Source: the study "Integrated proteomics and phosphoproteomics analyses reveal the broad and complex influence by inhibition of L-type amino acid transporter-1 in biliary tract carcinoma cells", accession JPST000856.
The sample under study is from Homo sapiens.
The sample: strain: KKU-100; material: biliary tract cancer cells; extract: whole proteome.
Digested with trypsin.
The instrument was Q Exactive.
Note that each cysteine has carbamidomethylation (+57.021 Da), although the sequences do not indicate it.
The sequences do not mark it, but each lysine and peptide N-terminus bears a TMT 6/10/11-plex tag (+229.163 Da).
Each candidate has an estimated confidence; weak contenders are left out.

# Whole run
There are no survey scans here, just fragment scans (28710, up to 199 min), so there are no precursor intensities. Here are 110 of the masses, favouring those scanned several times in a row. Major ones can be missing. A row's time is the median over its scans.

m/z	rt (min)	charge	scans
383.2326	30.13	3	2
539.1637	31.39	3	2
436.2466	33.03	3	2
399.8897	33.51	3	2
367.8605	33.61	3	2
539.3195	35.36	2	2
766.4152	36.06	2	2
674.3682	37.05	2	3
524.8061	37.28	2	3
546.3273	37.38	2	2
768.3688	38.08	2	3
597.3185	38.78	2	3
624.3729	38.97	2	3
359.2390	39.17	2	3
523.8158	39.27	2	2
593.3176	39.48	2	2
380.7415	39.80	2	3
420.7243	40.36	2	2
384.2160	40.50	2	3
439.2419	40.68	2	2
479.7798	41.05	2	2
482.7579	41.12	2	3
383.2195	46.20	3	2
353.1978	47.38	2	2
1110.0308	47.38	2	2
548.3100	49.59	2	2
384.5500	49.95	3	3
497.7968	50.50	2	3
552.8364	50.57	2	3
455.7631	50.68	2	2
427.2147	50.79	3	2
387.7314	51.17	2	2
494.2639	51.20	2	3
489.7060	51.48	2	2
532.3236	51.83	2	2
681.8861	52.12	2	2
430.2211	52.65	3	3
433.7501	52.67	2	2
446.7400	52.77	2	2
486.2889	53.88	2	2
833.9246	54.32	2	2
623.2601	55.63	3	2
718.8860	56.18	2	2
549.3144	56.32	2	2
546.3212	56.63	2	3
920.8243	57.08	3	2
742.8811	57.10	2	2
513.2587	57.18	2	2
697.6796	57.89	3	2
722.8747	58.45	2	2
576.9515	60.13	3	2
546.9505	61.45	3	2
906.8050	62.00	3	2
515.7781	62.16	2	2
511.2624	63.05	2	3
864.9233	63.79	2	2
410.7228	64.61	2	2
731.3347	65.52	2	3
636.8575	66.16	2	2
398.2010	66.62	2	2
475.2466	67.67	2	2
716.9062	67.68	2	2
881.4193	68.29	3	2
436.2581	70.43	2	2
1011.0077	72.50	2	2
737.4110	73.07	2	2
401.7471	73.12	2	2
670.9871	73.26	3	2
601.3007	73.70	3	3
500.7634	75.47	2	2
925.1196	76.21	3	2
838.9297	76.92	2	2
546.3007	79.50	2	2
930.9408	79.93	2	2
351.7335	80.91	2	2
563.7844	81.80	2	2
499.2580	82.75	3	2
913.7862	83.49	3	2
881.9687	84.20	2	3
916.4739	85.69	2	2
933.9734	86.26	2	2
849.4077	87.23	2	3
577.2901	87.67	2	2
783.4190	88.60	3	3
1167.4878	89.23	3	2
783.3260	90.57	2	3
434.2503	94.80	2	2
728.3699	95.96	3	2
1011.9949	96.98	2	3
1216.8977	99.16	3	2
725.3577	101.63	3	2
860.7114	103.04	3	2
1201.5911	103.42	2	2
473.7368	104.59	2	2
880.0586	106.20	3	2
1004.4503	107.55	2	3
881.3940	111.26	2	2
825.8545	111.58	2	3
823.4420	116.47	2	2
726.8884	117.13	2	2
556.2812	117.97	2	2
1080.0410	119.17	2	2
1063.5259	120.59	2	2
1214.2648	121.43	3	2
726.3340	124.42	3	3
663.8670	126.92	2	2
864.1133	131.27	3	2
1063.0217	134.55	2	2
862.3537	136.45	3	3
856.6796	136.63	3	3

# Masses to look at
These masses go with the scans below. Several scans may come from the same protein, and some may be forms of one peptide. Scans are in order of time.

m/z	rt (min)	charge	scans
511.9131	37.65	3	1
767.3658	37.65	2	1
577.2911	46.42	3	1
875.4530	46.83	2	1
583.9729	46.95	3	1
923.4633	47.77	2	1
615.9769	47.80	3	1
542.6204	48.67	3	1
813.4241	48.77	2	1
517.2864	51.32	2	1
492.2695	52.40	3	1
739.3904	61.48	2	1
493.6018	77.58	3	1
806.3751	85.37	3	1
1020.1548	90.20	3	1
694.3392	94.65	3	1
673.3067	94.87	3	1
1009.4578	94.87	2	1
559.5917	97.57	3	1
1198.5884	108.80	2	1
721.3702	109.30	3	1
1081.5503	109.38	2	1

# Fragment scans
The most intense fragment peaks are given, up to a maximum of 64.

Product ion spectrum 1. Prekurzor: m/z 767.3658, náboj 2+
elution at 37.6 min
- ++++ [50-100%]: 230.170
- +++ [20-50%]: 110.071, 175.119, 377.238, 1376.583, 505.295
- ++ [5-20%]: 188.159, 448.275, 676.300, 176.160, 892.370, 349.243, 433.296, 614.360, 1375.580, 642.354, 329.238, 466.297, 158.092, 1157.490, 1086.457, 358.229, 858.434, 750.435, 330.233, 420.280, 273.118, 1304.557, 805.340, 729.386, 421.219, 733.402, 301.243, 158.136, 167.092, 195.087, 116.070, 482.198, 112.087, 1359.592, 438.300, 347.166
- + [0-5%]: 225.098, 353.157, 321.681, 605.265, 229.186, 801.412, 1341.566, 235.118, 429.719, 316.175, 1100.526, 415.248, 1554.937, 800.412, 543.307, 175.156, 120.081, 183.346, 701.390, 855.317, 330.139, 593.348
Assignment: FAGHSEAGGGSGDR
Chance of being right: 99%
What each peak is:
m/z 110.071: immonium H
m/z 112.087: immonium R-NH3
m/z 120.081: immonium F
m/z 158.092: y1-NH3
m/z 167.092: internal GH-CO
m/z 175.119: y1
m/z 195.087: internal GH
m/z 225.098: internal HS
m/z 230.170: cleaved tag
m/z 273.118: y2-NH3
m/z 330.139: y3-NH3
m/z 347.166: y3
m/z 349.243: a1
m/z 353.157: internal AGHS
m/z 377.238: b1
m/z 420.280: a2
m/z 448.275: b2
m/z 505.295: b3
m/z 605.265: y7
m/z 614.360: a4
m/z 642.354: b4
m/z 676.300: y8
m/z 701.390: a5
m/z 729.386: b5
m/z 805.340: y9
m/z 858.434: b6
m/z 892.370: y10
m/z 1086.457: y12
m/z 1100.526: b10
m/z 1157.490: y13

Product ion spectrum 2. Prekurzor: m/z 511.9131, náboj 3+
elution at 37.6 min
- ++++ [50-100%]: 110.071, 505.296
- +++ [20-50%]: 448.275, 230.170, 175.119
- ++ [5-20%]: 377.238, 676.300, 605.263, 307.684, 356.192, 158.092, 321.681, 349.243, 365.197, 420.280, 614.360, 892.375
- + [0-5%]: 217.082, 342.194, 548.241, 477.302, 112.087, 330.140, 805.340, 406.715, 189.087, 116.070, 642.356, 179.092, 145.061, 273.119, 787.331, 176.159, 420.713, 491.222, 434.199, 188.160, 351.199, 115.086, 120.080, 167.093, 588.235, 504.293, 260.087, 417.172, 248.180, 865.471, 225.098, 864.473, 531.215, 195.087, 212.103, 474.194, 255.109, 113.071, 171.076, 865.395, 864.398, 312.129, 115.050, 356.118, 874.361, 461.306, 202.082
The same neutral mass as scan 1, in a different charge state and at about the same time. Recurring here: that scan's b2, b3, b4, y1, y7, y8, y9 and y10.
Assignment: FAGHSEAGGGSGDR
Chance of being right: 99%
What each peak is:
m/z 110.071: immonium H
m/z 112.087: immonium R-NH3
m/z 115.050: internal GG
m/z 120.080: immonium F
m/z 145.061: internal GS
m/z 158.092: y1-NH3
m/z 167.093: internal GH-CO
m/z 175.119: y1
m/z 189.087: internal SE-CO
m/z 195.087: internal GH
m/z 202.082: internal GGS
m/z 217.082: internal SE
m/z 225.098: internal HS
m/z 230.170: cleaved tag
m/z 260.087: internal SGD
m/z 273.119: y2-NH3
m/z 321.681: b4++
m/z 330.140: y3-NH3
m/z 349.243: a1
m/z 356.192: b5-H2O++
m/z 365.197: b5++
m/z 377.238: b1
m/z 417.172: y4-NH3
m/z 420.280: a2
m/z 420.713: b6-H2O++
m/z 434.199: y4
m/z 448.275: b2
m/z 474.194: y5-NH3
m/z 477.302: a3
m/z 491.222: y5
m/z 505.296: b3
m/z 531.215: y6-NH3
m/z 548.241: y6
m/z 588.235: y7-NH3
m/z 605.263: y7
m/z 614.360: a4
m/z 642.356: b4
m/z 676.300: y8
m/z 787.331: y9-H2O
m/z 805.340: y9
m/z 874.361: y10-H2O
m/z 892.375: y10

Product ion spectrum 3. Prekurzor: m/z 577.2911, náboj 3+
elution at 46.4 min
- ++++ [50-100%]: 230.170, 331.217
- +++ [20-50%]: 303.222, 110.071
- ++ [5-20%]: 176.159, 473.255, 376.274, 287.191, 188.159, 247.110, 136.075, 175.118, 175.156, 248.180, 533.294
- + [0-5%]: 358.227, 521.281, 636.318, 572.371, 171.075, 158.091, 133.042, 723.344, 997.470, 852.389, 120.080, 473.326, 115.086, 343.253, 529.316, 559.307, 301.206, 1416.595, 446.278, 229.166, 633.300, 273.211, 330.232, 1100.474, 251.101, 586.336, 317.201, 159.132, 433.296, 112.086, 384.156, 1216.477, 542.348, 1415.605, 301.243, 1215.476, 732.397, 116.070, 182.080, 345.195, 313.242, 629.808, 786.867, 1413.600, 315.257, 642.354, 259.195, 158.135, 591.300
Assignment: QDYSEECGRK
Chance of being right: 85%
What each peak is:
m/z 112.086: immonium R-NH3
m/z 133.042: immonium C(cam)
m/z 136.075: immonium Y
m/z 230.170: cleaved tag
m/z 330.232: a1
m/z 358.227: b1
m/z 376.274: y1
m/z 473.255: b2
m/z 572.371: y3-NH3
m/z 636.318: b3
m/z 723.344: b4
m/z 732.397: y4-NH3
m/z 852.389: b5

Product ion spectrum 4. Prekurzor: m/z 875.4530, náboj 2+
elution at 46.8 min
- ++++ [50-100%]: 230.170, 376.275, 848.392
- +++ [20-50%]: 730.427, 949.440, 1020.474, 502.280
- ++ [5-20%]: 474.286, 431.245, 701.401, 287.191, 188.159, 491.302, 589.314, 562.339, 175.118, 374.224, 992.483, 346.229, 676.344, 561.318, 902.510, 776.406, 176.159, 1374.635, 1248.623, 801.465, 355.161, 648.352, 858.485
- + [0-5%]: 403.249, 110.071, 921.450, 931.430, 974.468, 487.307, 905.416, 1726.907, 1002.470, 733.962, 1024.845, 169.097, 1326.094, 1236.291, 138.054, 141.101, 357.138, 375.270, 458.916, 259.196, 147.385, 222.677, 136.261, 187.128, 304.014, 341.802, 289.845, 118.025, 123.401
Assignment: GSGASSGDTAPAADK
Chance of being right: 99%
What each peak is:
m/z 141.101: internal AP-CO
m/z 169.097: internal AP
m/z 230.170: cleaved tag
m/z 259.196: a1
m/z 287.191: b1
m/z 346.229: a2
m/z 355.161: internal PAAD
m/z 374.224: b2
m/z 376.275: y1
m/z 403.249: a3
m/z 431.245: b3
m/z 474.286: a4
m/z 491.302: y2
m/z 502.280: b4
m/z 561.318: a5
m/z 562.339: y3
m/z 589.314: b5
m/z 648.352: a6
m/z 676.344: b6
m/z 730.427: y5
m/z 801.465: y6
m/z 848.392: b8
m/z 902.510: y7
m/z 921.450: a9
m/z 931.430: b9-H2O
m/z 949.440: b9
m/z 992.483: a10
m/z 1002.470: b10-H2O
m/z 1020.474: b10
m/z 1248.623: y11
m/z 1374.635: b14

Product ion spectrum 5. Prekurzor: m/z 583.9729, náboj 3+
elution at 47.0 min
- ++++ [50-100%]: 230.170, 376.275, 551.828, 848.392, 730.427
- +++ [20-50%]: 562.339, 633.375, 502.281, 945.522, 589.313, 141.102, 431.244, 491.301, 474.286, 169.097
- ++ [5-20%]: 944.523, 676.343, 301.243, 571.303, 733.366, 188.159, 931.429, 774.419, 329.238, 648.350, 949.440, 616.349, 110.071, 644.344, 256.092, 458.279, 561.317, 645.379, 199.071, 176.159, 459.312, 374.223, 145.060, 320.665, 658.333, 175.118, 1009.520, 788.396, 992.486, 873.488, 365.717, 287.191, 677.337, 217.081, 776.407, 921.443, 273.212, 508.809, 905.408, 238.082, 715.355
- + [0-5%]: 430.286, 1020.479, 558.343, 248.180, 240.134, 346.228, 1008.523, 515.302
The same neutral mass as scan 4, in a different charge state and at about the same time. Shared peaks include scan 4's b6, b8, b9, b10, y1, y2, y3 and y5.
Assignment: GSGASSGDTAPAADK
Chance of being right: 99%
What each peak is:
m/z 141.102: internal AP-CO
m/z 145.060: internal SG
m/z 169.097: internal AP
m/z 199.071: internal DT-H2O
m/z 217.081: internal DT
m/z 230.170: cleaved tag
m/z 240.134: internal APA
m/z 287.191: b1
m/z 346.228: a2
m/z 365.717: y5++
m/z 374.223: b2
m/z 376.275: y1
m/z 431.244: b3
m/z 474.286: a4
m/z 491.301: y2
m/z 502.281: b4
m/z 561.317: a5
m/z 562.339: y3
m/z 571.303: b5-H2O
m/z 589.313: b5
m/z 616.349: y4-NH3
m/z 633.375: y4
m/z 648.350: a6
m/z 658.333: b6-H2O
m/z 676.343: b6
m/z 715.355: b7-H2O
m/z 730.427: y5
m/z 733.366: b7
m/z 848.392: b8
m/z 921.443: a9
m/z 931.429: b9-H2O
m/z 949.440: b9
m/z 992.486: a10
m/z 1020.479: b10

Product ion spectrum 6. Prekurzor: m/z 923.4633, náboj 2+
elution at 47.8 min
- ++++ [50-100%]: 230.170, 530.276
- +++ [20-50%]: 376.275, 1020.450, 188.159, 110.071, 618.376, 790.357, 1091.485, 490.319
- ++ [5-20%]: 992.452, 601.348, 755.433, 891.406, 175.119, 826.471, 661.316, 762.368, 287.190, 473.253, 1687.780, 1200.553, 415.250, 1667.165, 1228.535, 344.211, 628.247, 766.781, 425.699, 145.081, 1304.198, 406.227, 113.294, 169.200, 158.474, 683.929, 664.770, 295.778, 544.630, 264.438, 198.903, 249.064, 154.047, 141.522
Assignment: GQDMETEAHQNK
Chance of being right: 99%
What each peak is:
m/z 110.071: immonium H
m/z 230.170: cleaved tag
m/z 287.190: b1
m/z 376.275: y1
m/z 415.250: b2
m/z 490.319: y2
m/z 530.276: b3
m/z 601.348: y3-NH3
m/z 618.376: y3
m/z 661.316: b4
m/z 755.433: y4
m/z 762.368: a5
m/z 790.357: b5
m/z 826.471: y5
m/z 891.406: b6
m/z 992.452: a7
m/z 1020.450: b7
m/z 1091.485: b8
m/z 1200.553: a9
m/z 1228.535: b9

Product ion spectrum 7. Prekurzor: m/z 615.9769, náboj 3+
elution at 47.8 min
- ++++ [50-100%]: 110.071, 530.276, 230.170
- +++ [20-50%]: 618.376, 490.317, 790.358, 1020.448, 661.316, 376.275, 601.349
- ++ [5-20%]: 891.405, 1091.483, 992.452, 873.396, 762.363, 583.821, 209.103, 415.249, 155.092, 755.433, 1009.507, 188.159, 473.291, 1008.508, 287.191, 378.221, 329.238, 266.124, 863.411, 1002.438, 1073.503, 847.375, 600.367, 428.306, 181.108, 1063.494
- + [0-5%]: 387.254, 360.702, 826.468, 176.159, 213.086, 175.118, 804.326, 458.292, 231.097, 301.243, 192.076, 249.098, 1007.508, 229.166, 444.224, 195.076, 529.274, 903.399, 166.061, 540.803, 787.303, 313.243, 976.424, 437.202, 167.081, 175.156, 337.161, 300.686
The same neutral mass as scan 6, in a different charge state and at about the same time. The peaks in common include that scan's b6, b7, b8, y1, y2, y3, y4 and y5.
Assignment: GQDMETEAHQNK
Chance of being right: 99%
What each peak is:
m/z 110.071: immonium H
m/z 181.108: internal AH-CO
m/z 209.103: internal AH
m/z 213.086: internal ET-H2O
m/z 230.170: cleaved tag
m/z 231.097: internal ET
m/z 266.124: internal HQ
m/z 287.191: b1
m/z 337.161: internal AHQ
m/z 376.275: y1
m/z 378.221: y4++
m/z 387.254: a2
m/z 415.249: b2
m/z 473.291: y2-NH3
m/z 490.317: y2
m/z 530.276: b3
m/z 600.367: y3-H2O
m/z 601.349: y3-NH3
m/z 618.376: y3
m/z 661.316: b4
m/z 755.433: y4
m/z 762.363: a5
m/z 790.358: b5
m/z 826.468: y5
m/z 863.411: a6
m/z 873.396: b6-H2O
m/z 891.405: b6
m/z 992.452: a7
m/z 1002.438: b7-H2O
m/z 1020.448: b7
m/z 1063.494: a8
m/z 1091.483: b8

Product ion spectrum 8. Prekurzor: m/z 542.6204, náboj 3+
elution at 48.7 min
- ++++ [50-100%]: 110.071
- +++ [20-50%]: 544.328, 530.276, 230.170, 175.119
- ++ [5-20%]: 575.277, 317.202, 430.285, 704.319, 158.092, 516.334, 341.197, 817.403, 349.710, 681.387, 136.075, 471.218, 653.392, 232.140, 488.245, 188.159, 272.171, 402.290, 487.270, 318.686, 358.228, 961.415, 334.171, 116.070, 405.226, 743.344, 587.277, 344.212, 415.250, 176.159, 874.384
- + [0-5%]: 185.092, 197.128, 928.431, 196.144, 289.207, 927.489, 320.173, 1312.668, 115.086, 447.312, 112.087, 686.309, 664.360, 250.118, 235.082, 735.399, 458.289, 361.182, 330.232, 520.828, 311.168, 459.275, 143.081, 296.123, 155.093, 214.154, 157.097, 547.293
Assignment: SINHQIESPSER
Chance of being right: 99%
What each peak is:
m/z 110.071: immonium H
m/z 112.087: immonium R-NH3
m/z 157.097: internal SP-CO
m/z 158.092: y1-NH3
m/z 175.119: y1
m/z 185.092: internal SP
m/z 230.170: cleaved tag
m/z 289.207: a1
m/z 317.202: b1
m/z 341.197: b4++
m/z 402.290: a2
m/z 405.226: b5++
m/z 430.285: b2
m/z 471.218: y4-NH3
m/z 488.245: y4
m/z 516.334: a3
m/z 544.328: b3
m/z 575.277: y5
m/z 653.392: a4
m/z 664.360: b4-NH3
m/z 681.387: b4
m/z 686.309: y6-H2O
m/z 704.319: y6
m/z 817.403: y7
m/z 928.431: y8-NH3

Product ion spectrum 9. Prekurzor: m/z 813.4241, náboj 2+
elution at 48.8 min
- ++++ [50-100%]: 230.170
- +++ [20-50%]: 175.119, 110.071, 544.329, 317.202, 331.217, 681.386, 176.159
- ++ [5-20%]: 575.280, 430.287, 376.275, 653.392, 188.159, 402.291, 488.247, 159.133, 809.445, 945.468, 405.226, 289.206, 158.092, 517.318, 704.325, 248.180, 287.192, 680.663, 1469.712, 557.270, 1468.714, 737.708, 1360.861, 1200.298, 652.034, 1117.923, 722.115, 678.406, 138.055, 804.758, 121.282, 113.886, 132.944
The same neutral mass as scan 8, at another charge and at about the same time. Shared peaks include that scan's b1, b2, b3, b4, y1, y4, y5 and y6.
Assignment: SINHQIESPSER
Chance of being right: 99%
What each peak is:
m/z 110.071: immonium H
m/z 158.092: y1-NH3
m/z 175.119: y1
m/z 230.170: cleaved tag
m/z 289.206: a1
m/z 317.202: b1
m/z 402.291: a2
m/z 430.287: b2
m/z 488.247: y4
m/z 544.329: b3
m/z 557.270: y5-H2O
m/z 575.280: y5
m/z 653.392: a4
m/z 681.386: b4
m/z 704.325: y6
m/z 809.445: b5
m/z 945.468: y8

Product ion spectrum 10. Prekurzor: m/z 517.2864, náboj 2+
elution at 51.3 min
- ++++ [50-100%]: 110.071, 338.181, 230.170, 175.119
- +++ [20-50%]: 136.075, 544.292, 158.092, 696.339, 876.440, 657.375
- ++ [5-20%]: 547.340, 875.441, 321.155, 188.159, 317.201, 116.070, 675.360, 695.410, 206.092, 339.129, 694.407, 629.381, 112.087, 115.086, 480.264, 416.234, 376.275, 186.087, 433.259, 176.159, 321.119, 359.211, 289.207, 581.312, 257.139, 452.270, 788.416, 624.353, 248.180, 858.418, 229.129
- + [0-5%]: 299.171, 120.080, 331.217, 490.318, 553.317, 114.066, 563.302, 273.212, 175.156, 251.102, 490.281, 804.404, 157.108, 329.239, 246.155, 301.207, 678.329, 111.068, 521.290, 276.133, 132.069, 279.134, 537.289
Assignment: EGQLMAR
Chance of being right: 98%
What each peak is:
m/z 112.087: immonium R-NH3
m/z 157.108: y1-H2O
m/z 158.092: y1-NH3
m/z 175.119: y1
m/z 229.129: y2-NH3
m/z 230.170: cleaved tag
m/z 246.155: y2
m/z 299.171: internal GQL
m/z 331.217: a1
m/z 338.181: y6++
m/z 359.211: b1
m/z 416.234: b2
m/z 490.281: y4
m/z 544.292: b3
m/z 629.381: a4
m/z 657.375: b4
m/z 675.360: y6
m/z 788.416: b5

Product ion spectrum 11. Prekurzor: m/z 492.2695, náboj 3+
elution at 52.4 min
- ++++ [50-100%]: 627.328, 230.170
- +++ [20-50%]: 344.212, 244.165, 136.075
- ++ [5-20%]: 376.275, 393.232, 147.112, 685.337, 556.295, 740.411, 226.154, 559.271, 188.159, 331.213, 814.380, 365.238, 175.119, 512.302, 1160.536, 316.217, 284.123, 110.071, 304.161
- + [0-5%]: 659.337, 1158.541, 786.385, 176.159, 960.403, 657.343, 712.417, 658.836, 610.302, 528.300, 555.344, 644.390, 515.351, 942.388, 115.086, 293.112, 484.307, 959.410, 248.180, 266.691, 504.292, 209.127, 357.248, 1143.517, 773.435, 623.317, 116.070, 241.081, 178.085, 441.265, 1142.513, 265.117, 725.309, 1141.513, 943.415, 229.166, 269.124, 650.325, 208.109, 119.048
Assignment: YYEEERK
Chance of being right: 99%
What each peak is:
m/z 136.075: immonium Y
m/z 230.170: cleaved tag
m/z 266.691: y2++
m/z 331.213: y3++
m/z 365.238: a1
m/z 376.275: y1
m/z 393.232: b1
m/z 515.351: y2-NH3
m/z 528.300: a2
m/z 556.295: b2
m/z 644.390: y3-NH3
m/z 657.343: a3
m/z 685.337: b3
m/z 773.435: y4-NH3
m/z 786.385: a4
m/z 814.380: b4
m/z 943.415: b5

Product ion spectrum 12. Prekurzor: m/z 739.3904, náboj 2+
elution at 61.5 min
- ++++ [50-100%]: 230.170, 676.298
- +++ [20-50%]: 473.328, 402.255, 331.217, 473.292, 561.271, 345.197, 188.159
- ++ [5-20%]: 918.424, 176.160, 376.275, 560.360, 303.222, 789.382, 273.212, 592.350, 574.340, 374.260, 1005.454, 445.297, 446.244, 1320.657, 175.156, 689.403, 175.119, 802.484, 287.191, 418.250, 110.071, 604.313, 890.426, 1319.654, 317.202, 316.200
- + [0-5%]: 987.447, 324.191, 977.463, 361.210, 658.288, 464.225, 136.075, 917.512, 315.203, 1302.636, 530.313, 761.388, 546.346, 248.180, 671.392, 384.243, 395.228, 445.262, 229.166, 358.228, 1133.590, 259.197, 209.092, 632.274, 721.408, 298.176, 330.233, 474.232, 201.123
Assignment: DTDDIESPK
Chance of being right: 99%
What each peak is:
m/z 230.170: cleaved tag
m/z 317.202: a1
m/z 345.197: b1
m/z 376.275: y1
m/z 418.250: a2
m/z 446.244: b2
m/z 473.328: y2
m/z 560.360: y3
m/z 561.271: b3
m/z 658.288: b4-H2O
m/z 671.392: y4-H2O
m/z 676.298: b4
m/z 689.403: y4
m/z 761.388: a5
m/z 789.382: b5
m/z 802.484: y5
m/z 890.426: a6
m/z 917.512: y6
m/z 918.424: b6
m/z 977.463: a7
m/z 987.447: b7-H2O
m/z 1005.454: b7
m/z 1133.590: y8

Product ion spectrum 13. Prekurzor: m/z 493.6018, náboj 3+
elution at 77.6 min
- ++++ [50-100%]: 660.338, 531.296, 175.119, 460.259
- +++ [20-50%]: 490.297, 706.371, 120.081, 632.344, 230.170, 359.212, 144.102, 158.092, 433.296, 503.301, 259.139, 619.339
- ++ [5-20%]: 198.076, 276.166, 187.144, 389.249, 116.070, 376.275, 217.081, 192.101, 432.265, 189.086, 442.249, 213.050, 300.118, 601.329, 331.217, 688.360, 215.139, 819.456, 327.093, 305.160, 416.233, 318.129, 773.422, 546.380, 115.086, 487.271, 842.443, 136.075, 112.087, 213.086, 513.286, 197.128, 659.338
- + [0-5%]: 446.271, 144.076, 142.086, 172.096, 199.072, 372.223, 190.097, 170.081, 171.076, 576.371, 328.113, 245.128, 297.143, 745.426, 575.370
Assignment: ETAELSETLTR
Chance of being right: 99%
What each peak is:
m/z 112.087: immonium R-NH3
m/z 158.092: y1-NH3
m/z 175.119: y1
m/z 187.144: internal TL-CO
m/z 189.086: internal SE-CO
m/z 197.128: internal TL-H2O
m/z 199.072: internal SE-H2O
m/z 215.139: internal TL
m/z 217.081: internal SE
m/z 230.170: cleaved tag
m/z 259.139: y2-NH3
m/z 276.166: y2
m/z 300.118: internal SET-H2O
m/z 318.129: internal SET
m/z 331.217: a1
m/z 359.212: b1
m/z 372.223: y3-NH3
m/z 389.249: y3
m/z 432.265: a2
m/z 442.249: b2-H2O
m/z 460.259: b2
m/z 490.297: y4
m/z 503.301: a3
m/z 513.286: b3-H2O
m/z 531.296: b3
m/z 601.329: y5-H2O
m/z 619.339: y5
m/z 632.344: a4
m/z 660.338: b4
m/z 688.360: y6-H2O
m/z 706.371: y6
m/z 745.426: a5
m/z 773.422: b5
m/z 819.456: y7
m/z 842.443: b6-H2O

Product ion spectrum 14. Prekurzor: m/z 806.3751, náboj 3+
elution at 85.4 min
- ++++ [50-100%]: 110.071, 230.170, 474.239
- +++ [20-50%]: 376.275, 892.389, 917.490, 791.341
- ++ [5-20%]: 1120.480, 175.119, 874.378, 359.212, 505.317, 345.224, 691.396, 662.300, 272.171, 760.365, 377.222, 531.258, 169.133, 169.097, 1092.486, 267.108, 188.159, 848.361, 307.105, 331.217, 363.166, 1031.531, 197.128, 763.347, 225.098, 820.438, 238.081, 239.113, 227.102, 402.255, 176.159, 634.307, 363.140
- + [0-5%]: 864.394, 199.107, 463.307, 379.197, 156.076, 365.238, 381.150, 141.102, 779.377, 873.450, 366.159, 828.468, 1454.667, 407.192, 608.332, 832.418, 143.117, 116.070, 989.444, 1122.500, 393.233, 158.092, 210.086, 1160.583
Assignment: EN[Deamidated]GMETPMHENPEWEK
Chance of being right: 99%
What each peak is:
m/z 110.071: immonium H
m/z 199.107: internal TP
m/z 227.102: internal PE
m/z 230.170: cleaved tag
m/z 239.113: internal HE-CO
m/z 267.108: internal HE
m/z 331.217: a1
m/z 359.212: b1
m/z 363.140: internal HEN-H2O
m/z 366.159: internal PMH
m/z 376.275: y1
m/z 381.150: internal HEN
m/z 474.239: b2
m/z 505.317: y2
m/z 531.258: b3
m/z 634.307: a4
m/z 662.300: b4
m/z 691.396: y3
m/z 763.347: a5
m/z 791.341: b5
m/z 820.438: y4
m/z 864.394: a6
m/z 874.378: b6-H2O
m/z 892.389: b6
m/z 917.490: y5
m/z 989.444: b7
m/z 1031.531: y6
m/z 1092.486: a8
m/z 1120.480: b8
m/z 1160.583: y7

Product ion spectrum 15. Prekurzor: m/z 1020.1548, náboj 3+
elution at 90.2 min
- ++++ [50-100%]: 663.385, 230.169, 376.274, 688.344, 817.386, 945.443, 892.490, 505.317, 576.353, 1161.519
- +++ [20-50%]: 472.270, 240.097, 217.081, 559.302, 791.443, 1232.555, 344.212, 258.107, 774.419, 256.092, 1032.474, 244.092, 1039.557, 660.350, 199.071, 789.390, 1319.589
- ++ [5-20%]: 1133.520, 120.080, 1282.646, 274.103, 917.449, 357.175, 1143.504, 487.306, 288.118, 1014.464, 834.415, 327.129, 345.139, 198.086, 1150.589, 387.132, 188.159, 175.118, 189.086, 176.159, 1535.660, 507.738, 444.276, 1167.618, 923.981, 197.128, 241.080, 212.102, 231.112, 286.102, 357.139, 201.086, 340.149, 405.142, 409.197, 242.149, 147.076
Assignment: NQSEEQSEASSEQLDQFTQSAEK
Chance of being right: 99%
What each peak is:
m/z 120.080: immonium F
m/z 189.086: internal SE-CO
m/z 199.071: internal SE-H2O
m/z 201.086: internal EA
m/z 217.081: internal SE
m/z 230.169: cleaved tag
m/z 240.097: internal EQ-H2O
m/z 242.149: internal QL
m/z 244.092: internal DQ
m/z 258.107: internal EQ
m/z 288.118: internal SEA
m/z 327.129: internal QSE-H2O
m/z 344.212: b1
m/z 345.139: internal QSE
m/z 357.175: internal QLD
m/z 376.274: y1
m/z 444.276: a2
m/z 472.270: b2
m/z 487.306: y2-H2O
m/z 505.317: y2
m/z 559.302: b3
m/z 576.353: y3
m/z 660.350: a4
m/z 663.385: y4
m/z 688.344: b4
m/z 774.419: y5-NH3
m/z 789.390: a5
m/z 791.443: y5
m/z 817.386: b5
m/z 892.490: y6
m/z 917.449: a6
m/z 945.443: b6
m/z 1032.474: b7
m/z 1039.557: y7
m/z 1133.520: a8
m/z 1143.504: b8-H2O
m/z 1150.589: y8-NH3
m/z 1161.519: b8
m/z 1167.618: y8
m/z 1232.555: b9
m/z 1282.646: y9
m/z 1319.589: b10
m/z 1535.660: b12

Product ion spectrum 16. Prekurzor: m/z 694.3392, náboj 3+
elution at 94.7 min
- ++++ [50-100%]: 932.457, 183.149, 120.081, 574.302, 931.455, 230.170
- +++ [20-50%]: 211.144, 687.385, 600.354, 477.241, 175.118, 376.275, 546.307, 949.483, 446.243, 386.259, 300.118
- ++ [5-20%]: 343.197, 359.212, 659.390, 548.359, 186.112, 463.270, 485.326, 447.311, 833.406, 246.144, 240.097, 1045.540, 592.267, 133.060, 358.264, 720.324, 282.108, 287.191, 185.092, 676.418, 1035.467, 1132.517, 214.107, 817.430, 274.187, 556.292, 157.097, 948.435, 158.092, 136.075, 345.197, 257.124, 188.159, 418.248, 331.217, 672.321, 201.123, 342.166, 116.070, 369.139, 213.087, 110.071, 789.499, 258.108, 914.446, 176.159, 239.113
Assignment: ESQLFDPSDLQDTSNR
Chance of being right: 99%
What each peak is:
m/z 120.081: immonium F
m/z 157.097: internal PS-CO
m/z 158.092: y1-NH3
m/z 175.118: y1
m/z 185.092: internal PS
m/z 213.087: internal DP
m/z 230.170: cleaved tag
m/z 282.108: internal DPS-H2O
m/z 300.118: internal DPS
m/z 331.217: a1
m/z 359.212: b1
m/z 418.248: a2
m/z 446.243: b2
m/z 477.241: y4
m/z 546.307: a3
m/z 556.292: b3-H2O
m/z 574.302: b3
m/z 592.267: y5
m/z 659.390: a4
m/z 687.385: b4
m/z 720.324: y6
m/z 817.430: b5-NH3
m/z 833.406: y7
m/z 932.457: b6-NH3
m/z 948.435: y8
m/z 949.483: b6
m/z 1035.467: y9
m/z 1132.517: y10

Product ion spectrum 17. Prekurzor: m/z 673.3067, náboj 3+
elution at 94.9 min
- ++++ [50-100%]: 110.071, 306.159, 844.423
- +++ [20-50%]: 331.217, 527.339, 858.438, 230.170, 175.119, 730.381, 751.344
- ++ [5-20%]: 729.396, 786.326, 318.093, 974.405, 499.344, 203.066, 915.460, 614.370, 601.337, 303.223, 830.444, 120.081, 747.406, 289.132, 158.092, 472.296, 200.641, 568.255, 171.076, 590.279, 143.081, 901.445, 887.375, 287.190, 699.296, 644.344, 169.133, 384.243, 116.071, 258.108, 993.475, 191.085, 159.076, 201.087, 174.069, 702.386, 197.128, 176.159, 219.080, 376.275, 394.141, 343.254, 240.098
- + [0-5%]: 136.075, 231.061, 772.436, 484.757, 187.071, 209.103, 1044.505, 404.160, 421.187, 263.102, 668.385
Assignment: TPVSDDAESTSMFDMR
Chance of being right: 99%
What each peak is:
m/z 120.081: immonium F
m/z 158.092: y1-NH3
m/z 159.076: internal DA-CO
m/z 169.133: internal PV-CO
m/z 175.119: y1
m/z 187.071: internal DA
m/z 191.085: internal SM-CO
m/z 197.128: internal PV
m/z 201.087: internal AE
m/z 203.066: internal SD
m/z 219.080: internal SM
m/z 230.170: cleaved tag
m/z 231.061: internal DD
m/z 263.102: internal FD
m/z 289.132: y2-NH3
m/z 303.223: a1
m/z 306.159: y2
m/z 318.093: internal SDD
m/z 331.217: b1
m/z 394.141: internal MFD
m/z 404.160: y3-NH3
m/z 421.187: y3
m/z 499.344: a3
m/z 527.339: b3
m/z 568.255: y4
m/z 614.370: b4
m/z 699.296: y5
m/z 729.396: b5
m/z 786.326: y6
m/z 844.423: b6
m/z 887.375: y7
m/z 915.460: b7
m/z 974.405: y8
m/z 1044.505: b8

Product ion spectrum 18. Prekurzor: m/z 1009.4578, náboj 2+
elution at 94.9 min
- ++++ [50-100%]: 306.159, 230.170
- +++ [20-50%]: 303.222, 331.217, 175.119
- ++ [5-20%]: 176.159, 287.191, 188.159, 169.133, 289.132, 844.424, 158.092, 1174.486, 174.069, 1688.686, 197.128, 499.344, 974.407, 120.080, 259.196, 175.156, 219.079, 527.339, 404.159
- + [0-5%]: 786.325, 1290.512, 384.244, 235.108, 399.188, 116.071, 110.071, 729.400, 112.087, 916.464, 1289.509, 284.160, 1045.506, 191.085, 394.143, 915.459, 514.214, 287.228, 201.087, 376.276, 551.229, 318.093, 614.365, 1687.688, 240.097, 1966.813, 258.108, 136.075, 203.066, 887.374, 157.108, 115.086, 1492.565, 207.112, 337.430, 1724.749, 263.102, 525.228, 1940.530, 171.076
Same neutral mass as scan 17, in a different charge state and at about the same time. Recurring here: that scan's b5, b6, b7, y1, y2, y6, y7 and y8.
Assignment: TPVSDDAESTSMFDMR
Chance of being right: 99%
What each peak is:
m/z 112.087: immonium R-NH3
m/z 120.080: immonium F
m/z 157.108: y1-H2O
m/z 158.092: y1-NH3
m/z 169.133: internal PV-CO
m/z 175.119: y1
m/z 191.085: internal SM-CO
m/z 197.128: internal PV
m/z 201.087: internal AE
m/z 203.066: internal SD
m/z 219.079: internal SM
m/z 230.170: cleaved tag
m/z 235.108: internal FD-CO
m/z 263.102: internal FD
m/z 284.160: internal PVS
m/z 289.132: y2-NH3
m/z 303.222: a1
m/z 306.159: y2
m/z 318.093: internal SDD
m/z 331.217: b1
m/z 394.143: internal MFD
m/z 399.188: internal PVSD
m/z 404.159: y3-NH3
m/z 499.344: a3
m/z 514.214: internal PVSDD
m/z 527.339: b3
m/z 551.229: y4-NH3
m/z 614.365: b4
m/z 729.400: b5
m/z 786.325: y6
m/z 844.424: b6
m/z 887.374: y7
m/z 915.459: b7
m/z 974.407: y8
m/z 1174.486: y10
m/z 1289.509: y11
m/z 1290.512: y11 13C
m/z 1687.688: y15

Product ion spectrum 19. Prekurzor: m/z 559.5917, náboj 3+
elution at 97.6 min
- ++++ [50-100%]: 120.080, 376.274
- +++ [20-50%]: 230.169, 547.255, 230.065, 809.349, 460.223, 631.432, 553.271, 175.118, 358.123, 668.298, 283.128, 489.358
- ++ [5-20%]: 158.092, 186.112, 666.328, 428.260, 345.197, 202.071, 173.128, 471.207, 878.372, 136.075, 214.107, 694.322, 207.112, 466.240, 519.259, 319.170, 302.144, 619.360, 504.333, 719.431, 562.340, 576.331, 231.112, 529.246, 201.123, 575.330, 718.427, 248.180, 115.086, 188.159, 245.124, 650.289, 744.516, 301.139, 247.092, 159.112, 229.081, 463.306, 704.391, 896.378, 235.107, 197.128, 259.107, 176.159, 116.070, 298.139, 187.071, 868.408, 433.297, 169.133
Assignment: DDSFDSLDSFGSR
Chance of being right: 99%
What each peak is:
m/z 120.080: immonium F
m/z 158.092: y1-NH3
m/z 173.128: internal SL-CO
m/z 175.118: y1
m/z 201.123: internal SL
m/z 207.112: internal SF-CO
m/z 230.169: cleaved tag
m/z 235.107: internal SF
m/z 245.124: y2-NH3
m/z 302.144: y3-NH3
m/z 319.170: y3
m/z 345.197: b1
m/z 460.223: b2
m/z 466.240: y4
m/z 519.259: a3
m/z 529.246: b3-H2O
m/z 547.255: b3
m/z 553.271: y5
m/z 650.289: y6-H2O
m/z 666.328: a4
m/z 668.298: y6
m/z 694.322: b4
m/z 809.349: b5
m/z 868.408: y8
m/z 878.372: b6-H2O
m/z 896.378: b6

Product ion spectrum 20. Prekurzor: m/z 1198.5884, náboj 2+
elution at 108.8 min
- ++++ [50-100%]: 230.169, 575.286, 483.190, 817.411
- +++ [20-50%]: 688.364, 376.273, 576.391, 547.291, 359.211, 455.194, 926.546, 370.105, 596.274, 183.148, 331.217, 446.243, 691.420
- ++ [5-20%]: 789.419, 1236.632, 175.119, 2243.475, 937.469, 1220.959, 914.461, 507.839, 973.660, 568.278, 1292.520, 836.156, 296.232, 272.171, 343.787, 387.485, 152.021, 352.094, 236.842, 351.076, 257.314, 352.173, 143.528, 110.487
Assignment: ESELEPMN[Deamidated]GEIMDDSLK
Chance of being right: 70%
Not ruled out: ESELEPMNGEIMDDSLK as its M+1 isotope [20%]
A deamidated peptide is hard to tell from a heavier isotope of the unmodified one.
What each peak is for the leading candidate:
m/z 230.169: cleaved tag
m/z 331.217: a1
m/z 359.211: b1
m/z 376.273: y1
m/z 446.243: b2
m/z 547.291: a3
m/z 575.286: b3
m/z 576.391: y3
m/z 688.364: b4
m/z 691.420: y4
m/z 789.419: y5-NH3
m/z 817.411: b5
m/z 914.461: b6
m/z 937.469: y6
m/z 1236.632: y9

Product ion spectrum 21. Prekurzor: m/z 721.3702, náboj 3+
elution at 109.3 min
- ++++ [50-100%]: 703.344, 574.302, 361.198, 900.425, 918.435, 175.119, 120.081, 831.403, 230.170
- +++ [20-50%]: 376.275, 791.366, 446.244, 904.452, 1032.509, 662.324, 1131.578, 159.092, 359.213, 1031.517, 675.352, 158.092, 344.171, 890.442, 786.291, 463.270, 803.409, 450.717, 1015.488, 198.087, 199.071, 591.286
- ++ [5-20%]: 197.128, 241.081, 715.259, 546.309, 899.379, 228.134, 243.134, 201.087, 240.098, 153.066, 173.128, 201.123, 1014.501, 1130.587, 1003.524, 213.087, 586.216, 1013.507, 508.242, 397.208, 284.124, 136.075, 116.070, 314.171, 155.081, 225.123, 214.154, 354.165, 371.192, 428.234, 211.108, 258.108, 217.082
Assignment: ESQEQSLVQLEATEWR
Chance of being right: 99%
What each peak is:
m/z 158.092: y1-NH3
m/z 159.092: immonium W
m/z 173.128: internal SL-CO
m/z 175.119: y1
m/z 201.087: internal EA
m/z 201.123: internal SL
m/z 225.123: internal LE-H2O
m/z 228.134: internal VQ
m/z 230.170: cleaved tag
m/z 240.098: internal QE-H2O
m/z 243.134: internal LE
m/z 258.108: internal QE
m/z 314.171: internal LEA
m/z 344.171: y2-NH3
m/z 359.213: b1
m/z 361.198: y2
m/z 371.192: internal QLE
m/z 428.234: b2-H2O
m/z 446.244: b2
m/z 508.242: y8-NH3++
m/z 546.309: a3
m/z 574.302: b3
m/z 591.286: y4
m/z 662.324: y5
m/z 675.352: a4
m/z 703.344: b4
m/z 791.366: y6
m/z 803.409: a5
m/z 831.403: b5
m/z 890.442: a6
m/z 900.425: b6-H2O
m/z 904.452: y7
m/z 918.435: b6
m/z 1003.524: a7
m/z 1013.507: b7-H2O
m/z 1014.501: b7-NH3
m/z 1015.488: y8-NH3
m/z 1031.517: b7
m/z 1032.509: y8
m/z 1130.587: b8
m/z 1131.578: y9

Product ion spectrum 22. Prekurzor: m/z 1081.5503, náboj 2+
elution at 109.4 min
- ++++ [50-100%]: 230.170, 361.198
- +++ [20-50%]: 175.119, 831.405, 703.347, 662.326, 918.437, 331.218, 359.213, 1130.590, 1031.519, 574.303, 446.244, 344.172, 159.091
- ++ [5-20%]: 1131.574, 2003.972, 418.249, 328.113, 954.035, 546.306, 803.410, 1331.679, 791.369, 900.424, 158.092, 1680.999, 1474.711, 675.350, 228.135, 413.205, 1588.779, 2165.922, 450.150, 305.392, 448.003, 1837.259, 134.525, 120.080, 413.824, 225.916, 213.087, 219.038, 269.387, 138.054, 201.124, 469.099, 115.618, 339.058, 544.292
The same neutral mass as scan 21, at another charge and at about the same time. Recurring here: that scan's b6, b7, b8, y1, y2, y5, y6 and y9.
Assignment: ESQEQSLVQLEATEWR
Chance of being right: 99%
What each peak is:
m/z 158.092: y1-NH3
m/z 159.091: immonium W
m/z 175.119: y1
m/z 201.124: internal SL
m/z 228.135: internal VQ
m/z 230.170: cleaved tag
m/z 331.218: a1
m/z 344.172: y2-NH3
m/z 359.213: b1
m/z 361.198: y2
m/z 418.249: a2
m/z 446.244: b2
m/z 546.306: a3
m/z 574.303: b3
m/z 662.326: y5
m/z 675.350: a4
m/z 703.347: b4
m/z 791.369: y6
m/z 803.410: a5
m/z 831.405: b5
m/z 900.424: b6-H2O
m/z 918.437: b6
m/z 1031.519: b7
m/z 1130.590: b8
m/z 1131.574: y9

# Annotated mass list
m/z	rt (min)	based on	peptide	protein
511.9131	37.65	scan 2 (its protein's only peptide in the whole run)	FAGHSEAGGGSGDR	PAK4 (rests on one peptide)
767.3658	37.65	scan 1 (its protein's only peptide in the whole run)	FAGHSEAGGGSGDR	PAK4 (rests on one peptide)
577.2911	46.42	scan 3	QDYSEECGRK	PPP1R18
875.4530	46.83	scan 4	GSGASSGDTAPAADK	ALG9
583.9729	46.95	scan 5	GSGASSGDTAPAADK	ALG9
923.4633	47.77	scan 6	GQDMETEAHQNK	TMED2
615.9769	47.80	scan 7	GQDMETEAHQNK	TMED2
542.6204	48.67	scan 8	SINHQIESPSER	LIMCH1
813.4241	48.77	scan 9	SINHQIESPSER	LIMCH1
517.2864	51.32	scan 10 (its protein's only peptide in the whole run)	EGQLMAR	POGLUT3 (rests on one peptide)
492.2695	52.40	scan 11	YYEEERK	LIMCH1
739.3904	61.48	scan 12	DTDDIESPK	LIMCH1
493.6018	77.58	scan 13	ETAELSETLTR	PPP1R18
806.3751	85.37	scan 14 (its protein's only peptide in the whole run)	EN[Deamidated]GMETPMHENPEWEK	LENG8 (rests on one peptide)
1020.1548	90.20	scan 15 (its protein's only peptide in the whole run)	NQSEEQSEASSEQLDQFTQSAEK	FAM169A (rests on one peptide)
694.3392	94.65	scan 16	ESQLFDPSDLQDTSNR	LIMCH1
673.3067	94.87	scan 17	TPVSDDAESTSMFDMR	LIMCH1
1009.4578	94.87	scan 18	TPVSDDAESTSMFDMR	LIMCH1
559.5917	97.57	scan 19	DDSFDSLDSFGSR	LIMCH1
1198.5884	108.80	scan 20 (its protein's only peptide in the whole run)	ESELEPMN[Deamidated]GEIMDDSLK (uncertain)	FAM169A (rests on one peptide)
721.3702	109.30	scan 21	ESQEQSLVQLEATEWR	PPP1R18
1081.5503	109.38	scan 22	ESQEQSLVQLEATEWR	PPP1R18

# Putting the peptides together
- Scans 3, 13, 21 and 22: 3 peptides of Phostensin (PPP1R18, Q6NYC8). These scans cover residues 247-262, 270-279 and 291-301 of its 613 residues.
- Scans 8, 9, 11, 12, 16, 17, 18 and 19: 6 peptides of LIM and calponin homology domains-containing protein 1 (LIMCH1, Q9UPQ0). These scans cover residues 96-111, 163-171, 199-211, 317-332, 817-823 and 966-977 of its 1083 residues.
- Scans 15 and 20: 2 peptides of Soluble lamin-associated protein of 75 kDa (FAM169A, Q9Y6X4). These scans cover residues 421-437 and 609-631 of its 670 residues.